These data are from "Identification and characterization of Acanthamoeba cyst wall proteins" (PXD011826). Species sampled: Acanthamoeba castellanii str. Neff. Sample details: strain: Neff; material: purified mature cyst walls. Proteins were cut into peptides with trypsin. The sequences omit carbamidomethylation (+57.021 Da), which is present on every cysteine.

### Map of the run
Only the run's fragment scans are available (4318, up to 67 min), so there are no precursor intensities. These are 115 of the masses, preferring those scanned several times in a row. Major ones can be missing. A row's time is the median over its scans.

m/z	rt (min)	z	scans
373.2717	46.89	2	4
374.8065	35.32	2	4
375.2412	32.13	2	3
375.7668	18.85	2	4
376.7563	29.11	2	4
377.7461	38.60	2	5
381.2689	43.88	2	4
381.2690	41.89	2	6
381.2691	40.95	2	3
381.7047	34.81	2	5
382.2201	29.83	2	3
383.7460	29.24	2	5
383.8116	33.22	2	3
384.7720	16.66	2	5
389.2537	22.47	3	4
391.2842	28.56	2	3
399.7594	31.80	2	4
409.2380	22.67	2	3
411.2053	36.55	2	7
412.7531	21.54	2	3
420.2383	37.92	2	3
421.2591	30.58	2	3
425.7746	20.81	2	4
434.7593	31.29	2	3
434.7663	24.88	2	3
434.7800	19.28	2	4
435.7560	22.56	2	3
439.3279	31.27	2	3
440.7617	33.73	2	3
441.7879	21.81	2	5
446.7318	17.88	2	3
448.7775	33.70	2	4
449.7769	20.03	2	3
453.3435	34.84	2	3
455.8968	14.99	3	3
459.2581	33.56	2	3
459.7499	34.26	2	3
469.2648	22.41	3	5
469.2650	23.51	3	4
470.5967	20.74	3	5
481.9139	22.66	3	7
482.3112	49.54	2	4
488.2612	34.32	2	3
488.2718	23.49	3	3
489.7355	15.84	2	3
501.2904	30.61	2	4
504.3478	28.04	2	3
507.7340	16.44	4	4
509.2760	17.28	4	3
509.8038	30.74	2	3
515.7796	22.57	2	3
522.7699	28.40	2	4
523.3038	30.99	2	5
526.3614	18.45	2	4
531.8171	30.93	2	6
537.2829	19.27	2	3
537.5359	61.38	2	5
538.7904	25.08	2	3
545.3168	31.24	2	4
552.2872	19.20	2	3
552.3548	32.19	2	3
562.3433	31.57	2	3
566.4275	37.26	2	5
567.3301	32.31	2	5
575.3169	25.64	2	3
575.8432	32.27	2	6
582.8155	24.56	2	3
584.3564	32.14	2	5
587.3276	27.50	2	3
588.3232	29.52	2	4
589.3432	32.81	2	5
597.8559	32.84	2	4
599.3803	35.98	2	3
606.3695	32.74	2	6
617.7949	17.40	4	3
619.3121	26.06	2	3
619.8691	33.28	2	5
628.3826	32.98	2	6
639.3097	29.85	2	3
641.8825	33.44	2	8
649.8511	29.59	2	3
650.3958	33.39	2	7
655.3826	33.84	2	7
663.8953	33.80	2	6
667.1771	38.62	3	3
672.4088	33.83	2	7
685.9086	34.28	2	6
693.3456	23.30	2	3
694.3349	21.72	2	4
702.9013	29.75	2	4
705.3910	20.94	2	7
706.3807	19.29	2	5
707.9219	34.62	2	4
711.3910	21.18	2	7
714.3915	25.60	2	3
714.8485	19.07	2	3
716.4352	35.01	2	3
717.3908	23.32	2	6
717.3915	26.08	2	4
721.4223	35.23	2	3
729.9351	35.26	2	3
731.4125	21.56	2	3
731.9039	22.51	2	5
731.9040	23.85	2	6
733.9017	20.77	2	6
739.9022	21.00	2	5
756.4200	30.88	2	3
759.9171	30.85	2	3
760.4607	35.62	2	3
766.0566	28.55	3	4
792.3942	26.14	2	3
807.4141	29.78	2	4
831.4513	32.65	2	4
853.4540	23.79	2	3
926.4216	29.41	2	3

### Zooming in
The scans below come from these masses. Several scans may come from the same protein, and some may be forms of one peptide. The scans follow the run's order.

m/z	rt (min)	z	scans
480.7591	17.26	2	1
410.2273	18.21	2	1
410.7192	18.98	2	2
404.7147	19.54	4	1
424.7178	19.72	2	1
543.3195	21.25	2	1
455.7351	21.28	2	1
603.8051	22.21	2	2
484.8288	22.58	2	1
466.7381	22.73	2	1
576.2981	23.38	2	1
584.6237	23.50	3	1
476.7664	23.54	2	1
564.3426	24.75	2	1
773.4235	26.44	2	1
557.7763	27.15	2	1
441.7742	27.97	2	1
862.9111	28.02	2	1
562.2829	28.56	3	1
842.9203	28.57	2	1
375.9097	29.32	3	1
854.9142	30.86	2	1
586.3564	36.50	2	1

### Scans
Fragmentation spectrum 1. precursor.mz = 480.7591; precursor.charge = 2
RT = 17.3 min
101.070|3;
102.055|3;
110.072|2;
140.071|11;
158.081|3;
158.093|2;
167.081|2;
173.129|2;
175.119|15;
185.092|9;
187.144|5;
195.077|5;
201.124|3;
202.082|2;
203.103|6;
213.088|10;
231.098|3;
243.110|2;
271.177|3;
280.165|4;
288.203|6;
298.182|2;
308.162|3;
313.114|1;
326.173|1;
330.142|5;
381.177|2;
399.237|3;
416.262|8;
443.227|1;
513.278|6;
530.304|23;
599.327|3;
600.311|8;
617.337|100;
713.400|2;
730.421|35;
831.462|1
Assignments:
ion	m/z
immonium Q	101.070
a1	102.055
y1-NH3	158.093
internal IS-CO	173.129
y1	175.119
internal IS	201.124
internal SN	202.082
a2	203.103
b2-H2O	213.088
b2	231.098
internal NQ	243.110
y2-NH3	271.177
y2	288.203
b3-H2O	326.173
internal SNQ	330.142
y3-NH3	399.237
y3	416.262
internal ISNQ	443.227
y4-NH3	513.278
y4	530.304
y5-H2O	599.327
y5-NH3	600.311
y5	617.337
y6-NH3	713.400
y6	730.421
y7	831.462
Possible peptides:
1) ETISNQIR, probability 99%

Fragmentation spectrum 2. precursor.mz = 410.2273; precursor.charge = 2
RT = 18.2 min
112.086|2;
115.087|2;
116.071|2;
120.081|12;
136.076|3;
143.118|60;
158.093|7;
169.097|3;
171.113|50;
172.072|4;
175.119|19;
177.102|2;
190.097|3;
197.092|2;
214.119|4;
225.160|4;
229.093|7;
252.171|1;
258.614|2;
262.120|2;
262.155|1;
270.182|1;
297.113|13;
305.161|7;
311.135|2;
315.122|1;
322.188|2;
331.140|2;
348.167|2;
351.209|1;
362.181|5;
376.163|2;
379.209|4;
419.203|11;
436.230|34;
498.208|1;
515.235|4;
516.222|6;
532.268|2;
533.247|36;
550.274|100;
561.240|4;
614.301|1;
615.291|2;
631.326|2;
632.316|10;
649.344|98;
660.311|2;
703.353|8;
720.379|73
Assignments:
ion	m/z
immonium R-NH3	112.086
immonium F	120.081
a2	143.118
y1-NH3	158.093
b2	171.113
internal NG	172.072
y1	175.119
internal VN	214.119
internal NGG	229.093
b3-H2O	252.171
internal GGF	262.120
b3	270.182
y2-NH3	305.161
y2	322.188
y3-NH3	362.181
internal NGGF	376.163
y3	379.209
y4-NH3	419.203
y4	436.230
y5-NH3	533.247
y5	550.274
y6-NH3	632.316
y6	649.344
y7-NH3	703.353
y7	720.379
Possible peptides:
1) VAVNGGFR, probability 99%

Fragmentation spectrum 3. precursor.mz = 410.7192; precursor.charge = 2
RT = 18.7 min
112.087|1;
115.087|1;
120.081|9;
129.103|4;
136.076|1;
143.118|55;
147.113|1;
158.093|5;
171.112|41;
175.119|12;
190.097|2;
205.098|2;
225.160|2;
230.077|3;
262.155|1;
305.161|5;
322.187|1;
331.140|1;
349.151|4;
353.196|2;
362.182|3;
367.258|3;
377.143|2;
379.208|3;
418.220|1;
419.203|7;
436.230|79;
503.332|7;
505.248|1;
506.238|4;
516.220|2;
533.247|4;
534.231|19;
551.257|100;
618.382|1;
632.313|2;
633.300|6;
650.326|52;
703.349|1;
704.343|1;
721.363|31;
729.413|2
Compared with scan 2, this peptide measures about 0.98 Da heavier. The peaks in common include scan 2's b2, y1, y2, y3 and y4. Moved by the same mass: that scan's y5 to 551.257, y6 to 650.326, y7 to 721.363.
Assignments:
ion	m/z
immonium R-NH3	112.087
immonium F	120.081
a2	143.118
y1-NH3	158.093
b2	171.112
y1	175.119
internal GF	205.098
internal N(deam)GG	230.077
y2-NH3	305.161
y2	322.187
y3-NH3	362.182
internal N(deam)GGF	377.143
y3	379.208
y4-H2O	418.220
y4-NH3	419.203
y4	436.230
y5-NH3	534.231
y5	551.257
y6-NH3	633.300
y6	650.326
y7-NH3	704.343
y7	721.363
Possible peptides:
1) VAVN(deam)GGFR, probability 99%

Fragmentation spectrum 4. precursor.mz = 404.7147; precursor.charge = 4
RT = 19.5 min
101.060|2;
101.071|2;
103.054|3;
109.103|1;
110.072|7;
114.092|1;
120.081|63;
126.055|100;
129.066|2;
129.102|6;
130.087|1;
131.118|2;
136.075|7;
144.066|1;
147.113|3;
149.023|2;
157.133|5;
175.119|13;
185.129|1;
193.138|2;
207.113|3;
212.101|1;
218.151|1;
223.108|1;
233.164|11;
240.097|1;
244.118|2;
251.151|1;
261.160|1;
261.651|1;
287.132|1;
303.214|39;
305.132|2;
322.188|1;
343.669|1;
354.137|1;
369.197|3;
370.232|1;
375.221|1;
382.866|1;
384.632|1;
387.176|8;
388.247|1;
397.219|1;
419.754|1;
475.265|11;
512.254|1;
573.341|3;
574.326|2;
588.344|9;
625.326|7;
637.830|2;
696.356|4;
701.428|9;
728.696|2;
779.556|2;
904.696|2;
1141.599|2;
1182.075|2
Assignments:
ion	m/z
immonium Q	101.071
immonium H	110.072
immonium F	120.081
y1	175.119
a2	233.164
internal HL	251.151
b2	261.160
y2	303.214
y7^2	419.754
y4	475.265
y5	588.344
y6	701.428
b9	1141.599
Possible peptides:
1) FLQQNM(ox)HLLGDKR, probability 99%

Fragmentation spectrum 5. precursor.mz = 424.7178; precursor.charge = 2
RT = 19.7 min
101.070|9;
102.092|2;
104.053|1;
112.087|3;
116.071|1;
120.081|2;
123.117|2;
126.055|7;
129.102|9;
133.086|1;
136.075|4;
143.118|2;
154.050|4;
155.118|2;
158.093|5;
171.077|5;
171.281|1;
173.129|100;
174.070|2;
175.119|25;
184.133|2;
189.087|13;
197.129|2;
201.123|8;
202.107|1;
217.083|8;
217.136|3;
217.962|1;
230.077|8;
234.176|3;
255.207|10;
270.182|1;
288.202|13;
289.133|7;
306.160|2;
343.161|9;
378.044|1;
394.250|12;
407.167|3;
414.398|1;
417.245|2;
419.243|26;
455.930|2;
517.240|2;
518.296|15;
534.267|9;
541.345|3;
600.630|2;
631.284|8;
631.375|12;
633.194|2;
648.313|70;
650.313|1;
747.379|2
Assignments:
ion	m/z
immonium M	104.053
immonium R-NH3	112.087
y1-NH3	158.093
a2	173.129
y1	175.119
b2	201.123
internal ND	230.077
y2-NH3	289.133
y2	306.160
internal NDL	343.161
y3	419.243
y4-NH3	517.240
y4	534.267
y5-NH3	631.284
y5	648.313
y6	747.379
Possible peptides:
1) TVNDLMR, probability 99%

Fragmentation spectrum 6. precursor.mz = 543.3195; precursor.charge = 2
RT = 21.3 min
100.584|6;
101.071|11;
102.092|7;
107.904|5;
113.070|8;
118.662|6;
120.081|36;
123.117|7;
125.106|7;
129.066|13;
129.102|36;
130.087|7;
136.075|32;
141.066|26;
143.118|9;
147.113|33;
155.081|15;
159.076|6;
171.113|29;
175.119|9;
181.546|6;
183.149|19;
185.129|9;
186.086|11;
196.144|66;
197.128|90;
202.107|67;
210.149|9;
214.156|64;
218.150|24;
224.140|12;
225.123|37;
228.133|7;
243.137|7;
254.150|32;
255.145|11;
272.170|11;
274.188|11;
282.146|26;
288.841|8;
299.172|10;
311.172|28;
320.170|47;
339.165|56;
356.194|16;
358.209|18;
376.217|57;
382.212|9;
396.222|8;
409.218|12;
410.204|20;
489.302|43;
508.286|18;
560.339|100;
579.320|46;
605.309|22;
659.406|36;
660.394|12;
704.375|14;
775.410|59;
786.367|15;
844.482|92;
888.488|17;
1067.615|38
Assignments:
ion	m/z
a1	101.071
internal GA	129.066
y1-H2O	129.102
y1-NH3	130.087
internal GT-H2O	141.066
internal LG-CO	143.118
y1	147.113
internal GT	159.076
internal LG	171.113
internal AI	185.129
internal GGA	186.086
a2	214.156
y2	218.150
b2-H2O	224.140
b2-NH3	225.123
internal LGG	228.133
b3-NH3	282.146
b3	299.172
b4-NH3	339.165
b4	356.194
y4-H2O	358.209
y4	376.217
b5-H2O	409.218
b5-NH3	410.204
y5	489.302
b6-H2O	508.286
y6	560.339
b7-H2O	579.320
y7	659.406
y10	844.482
Possible peptides:
1) QLGGAVAIGTAK, probability 99%

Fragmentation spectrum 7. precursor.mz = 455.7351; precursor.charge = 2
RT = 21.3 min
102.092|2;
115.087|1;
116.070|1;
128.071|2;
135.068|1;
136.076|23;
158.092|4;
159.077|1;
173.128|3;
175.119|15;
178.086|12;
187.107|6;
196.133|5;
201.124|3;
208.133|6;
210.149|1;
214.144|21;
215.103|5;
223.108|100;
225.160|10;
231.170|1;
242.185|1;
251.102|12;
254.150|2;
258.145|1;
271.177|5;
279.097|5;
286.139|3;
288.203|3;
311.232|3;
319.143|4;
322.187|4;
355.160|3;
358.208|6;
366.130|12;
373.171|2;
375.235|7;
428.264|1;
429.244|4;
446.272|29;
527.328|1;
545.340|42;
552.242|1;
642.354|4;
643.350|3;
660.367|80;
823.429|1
Assignments:
ion	m/z
immonium Y	136.076
y1-NH3	158.092
internal AS	159.077
internal SL-CO	173.128
y1	175.119
internal DV-CO	187.107
internal SL	201.124
internal DV	215.103
a2	223.108
b2	251.102
internal VAS	258.145
y2-NH3	271.177
internal YD	279.097
internal DVA	286.139
y2	288.203
y3-NH3	358.208
b3	366.130
internal DVAS	373.171
y3	375.235
y4-H2O	428.264
y4-NH3	429.244
y4	446.272
y5-H2O	527.328
y5	545.340
y6-H2O	642.354
y6	660.367
y7	823.429
Possible peptides:
1) SYDVASLR, probability 99%

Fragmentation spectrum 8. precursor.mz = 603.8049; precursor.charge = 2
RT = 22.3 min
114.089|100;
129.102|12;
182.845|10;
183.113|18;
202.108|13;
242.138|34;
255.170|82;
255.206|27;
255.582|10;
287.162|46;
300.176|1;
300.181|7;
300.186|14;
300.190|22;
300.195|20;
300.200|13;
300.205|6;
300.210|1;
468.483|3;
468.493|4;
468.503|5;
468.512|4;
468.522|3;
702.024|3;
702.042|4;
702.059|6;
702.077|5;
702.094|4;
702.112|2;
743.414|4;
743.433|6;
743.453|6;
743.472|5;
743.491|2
Assignments: none
Possible peptides: not identified

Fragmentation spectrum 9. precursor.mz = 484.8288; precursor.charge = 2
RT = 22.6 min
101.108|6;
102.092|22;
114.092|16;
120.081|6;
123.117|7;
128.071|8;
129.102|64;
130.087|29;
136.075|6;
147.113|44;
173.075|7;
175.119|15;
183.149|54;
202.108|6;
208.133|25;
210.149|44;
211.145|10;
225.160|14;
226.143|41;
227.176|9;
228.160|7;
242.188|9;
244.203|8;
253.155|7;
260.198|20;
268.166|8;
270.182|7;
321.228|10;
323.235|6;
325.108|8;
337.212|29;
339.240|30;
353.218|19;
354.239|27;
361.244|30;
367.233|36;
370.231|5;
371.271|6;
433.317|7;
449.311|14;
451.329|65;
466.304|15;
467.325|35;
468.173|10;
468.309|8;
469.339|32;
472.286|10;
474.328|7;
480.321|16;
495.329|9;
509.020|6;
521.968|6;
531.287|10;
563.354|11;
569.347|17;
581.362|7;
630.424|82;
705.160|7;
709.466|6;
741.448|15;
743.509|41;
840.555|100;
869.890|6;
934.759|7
Assignments:
ion	m/z
a1	101.108
y1-H2O	129.102
y1-NH3	130.087
y1	147.113
y2-H2O	242.188
y2	260.198
internal PIG	268.166
internal IGV	270.182
b3-H2O	321.228
b3	339.240
y3	361.244
internal PIGV	367.233
y4	474.328
internal PIGVI	480.321
b5	495.329
y6	630.424
b7	709.466
y7	743.509
y8	840.555
Possible peptides:
1) KPIGVITLK, probability 98%

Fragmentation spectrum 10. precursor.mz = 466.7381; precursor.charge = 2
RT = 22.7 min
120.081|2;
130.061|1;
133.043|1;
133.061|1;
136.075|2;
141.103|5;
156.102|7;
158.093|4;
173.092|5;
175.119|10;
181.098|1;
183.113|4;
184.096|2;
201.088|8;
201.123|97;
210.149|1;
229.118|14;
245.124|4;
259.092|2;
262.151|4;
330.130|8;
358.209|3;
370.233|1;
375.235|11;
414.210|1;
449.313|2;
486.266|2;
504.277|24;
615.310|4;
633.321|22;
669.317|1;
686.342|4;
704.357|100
Assignments:
ion	m/z
y1-NH3	158.093
internal AE-CO	173.092
y1	175.119
internal AE	201.088
a2	201.123
b2	229.118
y2-NH3	245.124
internal EE	259.092
y2	262.151
internal AEE	330.130
y3-NH3	358.209
y3	375.235
y4-H2O	486.266
y4	504.277
y5-H2O	615.310
y5	633.321
y6-H2O	686.342
y6	704.357
Possible peptides:
1) DIAEELSR, probability 98%

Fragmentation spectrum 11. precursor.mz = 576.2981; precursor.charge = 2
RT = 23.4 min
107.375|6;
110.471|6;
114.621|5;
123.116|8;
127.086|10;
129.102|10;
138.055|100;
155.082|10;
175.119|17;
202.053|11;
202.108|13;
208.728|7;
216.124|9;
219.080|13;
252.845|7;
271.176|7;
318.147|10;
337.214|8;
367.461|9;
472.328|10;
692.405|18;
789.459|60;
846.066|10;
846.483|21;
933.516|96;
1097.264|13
Assignments:
ion	m/z
b2-CH4SO	155.082
y1	175.119
b2	219.080
y2-NH3	271.176
internal PGY	318.147
y4	472.328
y6	692.405
y7	789.459
y8	846.483
y9	933.516
Possible peptides:
1) AM(ox)SGPGYIALR, probability 99%

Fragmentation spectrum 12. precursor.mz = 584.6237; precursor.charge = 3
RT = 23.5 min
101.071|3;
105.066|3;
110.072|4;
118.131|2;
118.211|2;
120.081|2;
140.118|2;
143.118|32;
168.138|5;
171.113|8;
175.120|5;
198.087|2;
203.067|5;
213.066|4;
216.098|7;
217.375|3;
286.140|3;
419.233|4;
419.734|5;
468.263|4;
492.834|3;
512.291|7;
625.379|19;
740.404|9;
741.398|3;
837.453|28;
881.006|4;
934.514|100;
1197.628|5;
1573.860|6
Assignments:
ion	m/z
immonium Q	101.071
immonium H	110.072
a2	143.118
b2	171.113
y1	175.120
internal SQ-H2O	198.087
internal DS	203.067
internal SQ	216.098
b3	286.140
y7^2	419.233
y4	512.291
y5	625.379
y6	740.404
y7	837.453
y8	934.514
Possible peptides:
1) GLDSQSTEPPDLSHLR, probability 99%

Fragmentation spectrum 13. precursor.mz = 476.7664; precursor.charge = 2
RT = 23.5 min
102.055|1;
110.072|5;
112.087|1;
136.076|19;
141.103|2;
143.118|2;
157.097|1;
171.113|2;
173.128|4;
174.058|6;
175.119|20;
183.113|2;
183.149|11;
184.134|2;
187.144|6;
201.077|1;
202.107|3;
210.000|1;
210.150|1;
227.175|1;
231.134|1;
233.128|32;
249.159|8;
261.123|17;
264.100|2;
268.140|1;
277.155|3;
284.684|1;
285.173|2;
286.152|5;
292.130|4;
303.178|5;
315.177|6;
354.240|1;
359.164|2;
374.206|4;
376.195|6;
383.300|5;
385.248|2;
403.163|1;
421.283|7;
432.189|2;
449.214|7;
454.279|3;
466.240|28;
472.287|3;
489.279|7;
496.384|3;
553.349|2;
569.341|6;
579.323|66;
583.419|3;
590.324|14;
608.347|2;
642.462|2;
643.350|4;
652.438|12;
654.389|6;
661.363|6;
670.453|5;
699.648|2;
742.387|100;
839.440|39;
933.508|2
Assignments:
ion	m/z
immonium R-NH3	112.087
immonium Y	136.076
y1	175.119
a2	183.149
internal PY-CO	233.128
internal YI-CO	249.159
internal PY	261.123
internal YI	277.155
y2-NH3	286.152
internal YQ	292.130
y2	303.178
b3	374.206
y3-NH3	449.214
y3	466.240
y4	579.323
y5	742.387
y6	839.440
Possible peptides:
1) LPYIYQR, probability 95%

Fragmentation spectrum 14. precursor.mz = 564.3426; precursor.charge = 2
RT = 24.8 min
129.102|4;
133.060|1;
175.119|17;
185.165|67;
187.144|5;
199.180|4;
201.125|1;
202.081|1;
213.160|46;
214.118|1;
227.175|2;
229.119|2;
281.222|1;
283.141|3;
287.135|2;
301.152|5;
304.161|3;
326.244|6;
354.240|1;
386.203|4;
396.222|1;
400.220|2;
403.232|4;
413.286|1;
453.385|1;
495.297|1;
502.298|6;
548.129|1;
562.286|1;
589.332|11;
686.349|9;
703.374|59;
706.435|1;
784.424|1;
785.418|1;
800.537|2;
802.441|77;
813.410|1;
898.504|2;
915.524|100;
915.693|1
Assignments:
ion	m/z
y1	175.119
a2	185.165
internal II-CO	199.180
internal VE-CO	201.125
internal NS	202.081
b2	213.160
internal VN	214.118
internal II	227.175
internal VE	229.119
internal VNS-H2O	283.141
y2-NH3	287.135
internal VNS	301.152
y2	304.161
b3	326.244
y3-NH3	386.203
internal VNSV	400.220
y3	403.232
y4	502.298
y5	589.332
y6-NH3	686.349
y6	703.374
y7-H2O	784.424
y7-NH3	785.418
y7	802.441
y8-NH3	898.504
y8	915.524
Possible peptides:
1) VIIVNSVVER, probability 99%

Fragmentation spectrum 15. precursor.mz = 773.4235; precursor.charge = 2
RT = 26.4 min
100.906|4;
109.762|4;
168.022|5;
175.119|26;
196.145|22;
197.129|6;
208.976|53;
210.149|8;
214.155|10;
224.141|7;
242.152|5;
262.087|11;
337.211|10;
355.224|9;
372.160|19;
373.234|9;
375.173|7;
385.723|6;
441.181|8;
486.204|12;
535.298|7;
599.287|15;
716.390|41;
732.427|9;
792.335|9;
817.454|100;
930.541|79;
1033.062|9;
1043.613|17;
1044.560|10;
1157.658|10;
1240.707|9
Assignments:
ion	m/z
y1	175.119
a2	214.155
b2-H2O	224.141
b2	242.152
internal M(ox)N	262.087
b3-NH3	372.160
internal LM(ox)N	375.173
b4-NH3	486.204
b5-NH3	599.287
y7	817.454
y8	930.541
y9	1043.613
y10	1157.658
y11-CH4SO	1240.707
Possible peptides:
1) QLM(ox)NLITQSQVVR, probability 99%

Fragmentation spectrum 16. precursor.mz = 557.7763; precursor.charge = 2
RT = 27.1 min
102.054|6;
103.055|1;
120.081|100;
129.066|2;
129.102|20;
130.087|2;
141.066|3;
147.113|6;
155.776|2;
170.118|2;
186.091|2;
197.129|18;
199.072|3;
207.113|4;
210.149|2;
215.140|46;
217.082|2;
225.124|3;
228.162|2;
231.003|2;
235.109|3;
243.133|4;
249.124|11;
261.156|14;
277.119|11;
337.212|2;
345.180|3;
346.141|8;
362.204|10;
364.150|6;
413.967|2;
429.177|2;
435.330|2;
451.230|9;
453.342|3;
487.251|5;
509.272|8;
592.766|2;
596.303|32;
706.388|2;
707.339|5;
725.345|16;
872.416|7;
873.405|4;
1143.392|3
Assignments:
ion	m/z
a1	102.054
immonium F	120.081
y1-H2O	129.102
y1-NH3	130.087
y1	147.113
internal ES-H2O	199.072
internal SF-CO	207.113
a2	215.140
internal ES	217.082
b2-H2O	225.124
internal SF	235.109
b2	243.133
internal FT	249.124
y2	261.156
internal FE	277.119
y3-NH3	345.180
internal FES-H2O	346.141
y3	362.204
internal FES	364.150
y4	509.272
y5	596.303
y6-H2O	707.339
y6	725.345
y7	872.416
Possible peptides:
1) ELFESFTNK, probability 99%

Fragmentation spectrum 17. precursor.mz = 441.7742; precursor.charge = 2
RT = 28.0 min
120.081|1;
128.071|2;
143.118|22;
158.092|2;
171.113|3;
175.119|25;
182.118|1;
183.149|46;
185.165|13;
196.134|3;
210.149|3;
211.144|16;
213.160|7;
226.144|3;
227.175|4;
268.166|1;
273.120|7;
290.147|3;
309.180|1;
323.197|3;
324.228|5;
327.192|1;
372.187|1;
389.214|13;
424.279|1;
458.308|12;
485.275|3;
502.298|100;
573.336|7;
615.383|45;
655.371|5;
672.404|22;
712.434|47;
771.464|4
Assignments:
ion	m/z
a2	143.118
y1-NH3	158.092
b2	171.113
y1	175.119
internal LP-CO	183.149
internal LV-CO	185.165
internal LP	211.144
internal LV	213.160
internal IL	227.175
b3	268.166
y2-NH3	273.120
y2	290.147
internal LPI	324.228
y3-NH3	372.187
y3	389.214
y4-NH3	485.275
y4	502.298
y5	615.383
y6	712.434
Possible peptides:
1) GLPILVDR, probability 95%

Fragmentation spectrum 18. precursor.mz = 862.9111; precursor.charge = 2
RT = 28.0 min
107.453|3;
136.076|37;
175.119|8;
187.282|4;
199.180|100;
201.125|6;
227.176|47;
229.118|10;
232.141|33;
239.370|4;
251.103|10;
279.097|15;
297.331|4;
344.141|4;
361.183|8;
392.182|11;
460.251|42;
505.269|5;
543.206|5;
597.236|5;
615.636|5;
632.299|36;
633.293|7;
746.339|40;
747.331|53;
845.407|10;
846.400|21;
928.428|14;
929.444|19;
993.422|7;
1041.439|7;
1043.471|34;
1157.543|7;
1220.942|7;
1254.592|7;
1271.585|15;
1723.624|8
Assignments:
ion	m/z
immonium Y	136.076
y1	175.119
a2	199.180
internal DL-CO	201.125
b2	227.176
internal DL	229.118
y2	232.141
internal YD-CO	251.103
internal YD	279.097
y3	361.183
internal IYD	392.182
y4	460.251
b4	505.269
y6	632.299
y7	746.339
y8	845.407
y10-CH4SO	1043.471
y12-CH4SO	1271.585
Possible peptides:
1) LIYDLDM(ox)VNGDVEGR, probability 99%

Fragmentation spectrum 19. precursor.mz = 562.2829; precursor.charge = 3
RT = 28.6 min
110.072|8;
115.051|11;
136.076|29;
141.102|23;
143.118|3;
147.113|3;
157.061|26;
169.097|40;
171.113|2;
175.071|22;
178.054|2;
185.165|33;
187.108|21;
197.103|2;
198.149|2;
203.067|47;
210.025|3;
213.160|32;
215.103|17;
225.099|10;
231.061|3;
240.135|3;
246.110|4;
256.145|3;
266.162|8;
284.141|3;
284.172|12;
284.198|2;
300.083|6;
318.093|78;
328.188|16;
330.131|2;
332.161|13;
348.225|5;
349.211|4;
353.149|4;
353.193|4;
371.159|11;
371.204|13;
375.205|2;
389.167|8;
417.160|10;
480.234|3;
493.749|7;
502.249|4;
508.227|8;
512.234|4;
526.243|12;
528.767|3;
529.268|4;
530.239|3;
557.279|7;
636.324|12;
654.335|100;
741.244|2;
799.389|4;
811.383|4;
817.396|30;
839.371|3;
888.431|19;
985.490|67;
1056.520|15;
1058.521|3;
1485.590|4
Assignments:
ion	m/z
immonium H	110.072
immonium Y	136.076
internal AP-CO	141.102
internal VA-CO	143.118
y1	147.113
internal AP	169.097
internal VA	171.113
a2	175.071
internal VL-CO	185.165
internal DV-CO	187.108
internal SH-CO	197.103
b2	203.067
internal VL	213.160
internal DV	215.103
internal SH	225.099
internal DD	231.061
internal APA	240.135
internal PW-CO	256.145
y2-H2O	266.162
internal PW	284.141
y2	284.172
internal LVA	284.198
b3-H2O	300.083
b3	318.093
internal DVL	328.188
internal DDV	330.131
internal PAY	332.161
y3-H2O	353.193
y3	371.204
a4	389.167
b4	417.160
a5	502.249
internal PWSH	508.227
b5-H2O	512.234
y9^2	528.767
b5	530.239
y4	557.279
y5-H2O	636.324
y5	654.335
y14^2	799.389
y6	817.396
y7	888.431
y8	985.490
y9	1056.520
Possible peptides:
1) SDDVLVAPAYPWSHK, probability 99%

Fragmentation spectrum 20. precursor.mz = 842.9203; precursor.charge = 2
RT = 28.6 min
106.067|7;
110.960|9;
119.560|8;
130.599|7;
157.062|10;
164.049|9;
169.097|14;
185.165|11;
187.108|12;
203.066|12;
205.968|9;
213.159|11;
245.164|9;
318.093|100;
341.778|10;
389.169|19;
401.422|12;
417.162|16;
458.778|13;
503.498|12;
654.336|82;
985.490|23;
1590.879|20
Same neutral mass as scan 19, in a different charge state and at about the same time. The peaks in common include scan 19's b2, b3, b4, y5 and y8.
Assignments:
ion	m/z
internal AP	169.097
internal VL-CO	185.165
b2	203.066
internal VL	213.159
b3	318.093
a4	389.169
b4	417.162
y5	654.336
y8	985.490
Possible peptides:
1) SDDVLVAPAYPWSHK, probability 90%

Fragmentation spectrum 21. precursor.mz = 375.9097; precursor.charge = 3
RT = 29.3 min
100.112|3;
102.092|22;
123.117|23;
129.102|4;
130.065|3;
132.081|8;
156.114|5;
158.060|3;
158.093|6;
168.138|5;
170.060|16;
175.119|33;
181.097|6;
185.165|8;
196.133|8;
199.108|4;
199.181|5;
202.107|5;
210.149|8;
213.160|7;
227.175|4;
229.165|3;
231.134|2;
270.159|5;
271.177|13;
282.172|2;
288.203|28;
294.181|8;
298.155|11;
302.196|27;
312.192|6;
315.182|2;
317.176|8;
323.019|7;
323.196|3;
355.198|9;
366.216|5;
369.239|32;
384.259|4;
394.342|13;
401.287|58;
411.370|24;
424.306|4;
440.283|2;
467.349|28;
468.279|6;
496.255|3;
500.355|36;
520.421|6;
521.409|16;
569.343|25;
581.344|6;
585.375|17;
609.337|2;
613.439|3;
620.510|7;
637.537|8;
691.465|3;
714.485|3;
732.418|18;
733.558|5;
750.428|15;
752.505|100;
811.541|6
Assignments:
ion	m/z
b2^2	158.093
y1	175.119
y2-NH3	271.177
y2	288.203
internal PTL-H2O	294.181
b2-NH3	298.155
internal PTL	312.192
b2	315.182
y3-NH3	384.259
y3	401.287
internal KPTL	440.283
b4-NH3	496.255
y4	500.355
b5-NH3	609.337
y5	613.439
y6	714.485
y7	811.541
Possible peptides:
1) WKPTLVLLR, probability 99%

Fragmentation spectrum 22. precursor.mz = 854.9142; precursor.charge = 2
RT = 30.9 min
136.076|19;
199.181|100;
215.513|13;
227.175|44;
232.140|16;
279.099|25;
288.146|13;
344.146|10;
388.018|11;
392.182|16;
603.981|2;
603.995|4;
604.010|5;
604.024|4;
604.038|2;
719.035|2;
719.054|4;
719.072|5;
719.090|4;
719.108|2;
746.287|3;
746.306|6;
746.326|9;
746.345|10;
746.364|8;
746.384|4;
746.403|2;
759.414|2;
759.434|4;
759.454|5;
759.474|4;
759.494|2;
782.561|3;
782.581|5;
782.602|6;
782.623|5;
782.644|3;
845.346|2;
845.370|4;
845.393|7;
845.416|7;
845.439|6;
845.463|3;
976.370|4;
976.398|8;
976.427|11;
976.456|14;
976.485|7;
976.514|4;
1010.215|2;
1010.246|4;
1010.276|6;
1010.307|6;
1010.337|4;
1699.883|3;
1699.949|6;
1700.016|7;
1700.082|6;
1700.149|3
Compared with scan 18, the neutral mass is about 15.99 Da lighter. Recurring here: scan 18's b2, y2, y7 and y8.
Assignments:
ion	m/z
immonium Y	136.076
a2	199.181
b2	227.175
y2	232.140
internal YD	279.099
internal DLD	344.146
internal IYD	392.182
y7	746.345
y8	845.416
y9	976.456
Possible peptides:
1) LIYDLDMVNGDVEGR, probability 90%

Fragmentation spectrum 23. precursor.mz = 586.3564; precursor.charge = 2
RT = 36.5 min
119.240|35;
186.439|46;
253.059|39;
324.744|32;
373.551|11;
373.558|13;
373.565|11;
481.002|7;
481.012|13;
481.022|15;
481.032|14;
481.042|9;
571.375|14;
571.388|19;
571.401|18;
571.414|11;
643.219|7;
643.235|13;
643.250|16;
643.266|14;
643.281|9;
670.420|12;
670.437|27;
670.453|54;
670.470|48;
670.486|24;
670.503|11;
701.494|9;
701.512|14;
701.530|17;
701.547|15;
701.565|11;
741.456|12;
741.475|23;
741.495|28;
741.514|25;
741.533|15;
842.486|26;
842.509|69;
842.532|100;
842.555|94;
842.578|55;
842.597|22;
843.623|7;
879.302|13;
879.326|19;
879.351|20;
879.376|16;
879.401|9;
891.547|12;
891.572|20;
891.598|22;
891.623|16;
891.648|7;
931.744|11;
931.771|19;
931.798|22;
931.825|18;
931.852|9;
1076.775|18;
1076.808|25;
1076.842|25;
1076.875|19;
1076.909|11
Assignments:
ion	m/z
y5	571.388
y6	670.453
y7	741.495
y8	842.555
Possible peptides:
1) DTITAVVLALR, probability 90%

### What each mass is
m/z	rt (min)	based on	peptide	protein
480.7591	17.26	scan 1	ETISNQIR	Prohibitin (L8HJF7)
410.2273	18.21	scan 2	VAVNGGFR	Choice-of-anchor A domain-containing protein (L8GRM4)
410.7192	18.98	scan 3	VAVN(deam)GGFR	Choice-of-anchor A domain-containing protein (L8GRM4)
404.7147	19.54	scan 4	FLQQNM(ox)HLLGDKR	CBS domain containing protein (L8GVX6)
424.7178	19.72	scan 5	TVNDLMR	CBS domain containing protein (L8GVX6)
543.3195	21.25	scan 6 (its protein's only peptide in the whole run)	QLGGAVAIGTAK	WD repeat domain 43 isoform 5, putative (L8HF09) (rests on one peptide)
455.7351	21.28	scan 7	SYDVASLR	Cytochrome c1, putative (L8GSQ3)
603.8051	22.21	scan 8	unknown	-
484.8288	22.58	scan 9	KPIGVITLK	CBS domain containing protein (L8GVX6)
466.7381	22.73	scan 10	DIAEELSR	Prohibitin (L8HJF7)
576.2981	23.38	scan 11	AM(ox)SGPGYIALR	Prohibitin (L8HJF7)
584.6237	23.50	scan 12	GLDSQSTEPPDLSHLR	5'nucleotidase (L8H8H8)
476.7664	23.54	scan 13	LPYIYQR	Prohibitin (L8HJF7)
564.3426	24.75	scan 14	VIIVNSVVER	HAM1-like N-terminal domain-containing protein (L8H497)
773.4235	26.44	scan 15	QLM(ox)NLITQSQVVR	CBS domain containing protein (L8GVX6)
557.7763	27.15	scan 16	ELFESFTNK	HAM1-like N-terminal domain-containing protein (L8H497)
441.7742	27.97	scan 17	GLPILVDR	CBS domain containing protein (L8GLR1)
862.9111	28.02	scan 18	LIYDLDM(ox)VNGDVEGR	Choice-of-anchor A domain-containing protein (L8GRM4)
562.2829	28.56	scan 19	SDDVLVAPAYPWSHK	Cytochrome c1, putative (L8GSQ3)
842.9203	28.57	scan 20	SDDVLVAPAYPWSHK	Cytochrome c1, putative (L8GSQ3)
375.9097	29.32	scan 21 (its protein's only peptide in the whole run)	WKPTLVLLR	Actin-related protein 2/3 complex subunit (L8GH55) (rests on one peptide)
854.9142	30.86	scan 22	LIYDLDMVNGDVEGR	Choice-of-anchor A domain-containing protein (L8GRM4)
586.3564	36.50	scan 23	DTITAVVLALR	CBS domain containing protein (L8GLR1)

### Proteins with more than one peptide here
- Scans 1, 10, 11 and 13: 4 peptides of Prohibitin (ACA1_291550, L8HJF7). These scans cover residues 110-116, 151-158, 234-244 and 251-258 of its 281 residues.
- Scans 2, 3, 18 and 22: 2 peptides of Choice-of-anchor A domain-containing protein (ACA1_164810, L8GRM4). These scans cover residues 300-322 of its 532 residues.
- Scans 4, 5, 9 and 15: 4 peptides of CBS domain containing protein (ACA1_382260, L8GVX6). These scans cover residues 157-163, 205-230 and 355-363 of its 372 residues.
- Scans 7, 19 and 20: 2 peptides of Cytochrome c1, putative (ACA1_223280, L8GSQ3). These scans cover residues 56-70 and 75-82 of its 273 residues.
- Scans 14 and 16: 2 peptides of HAM1-like N-terminal domain-containing protein (ACA1_113500, L8H497). These scans cover residues 336-344 and 469-478 of its 685 residues.
- Scans 17 and 23: 2 peptides of CBS domain containing protein (ACA1_076220, L8GLR1). These scans cover residues 56-63 and 150-160 of its 297 residues.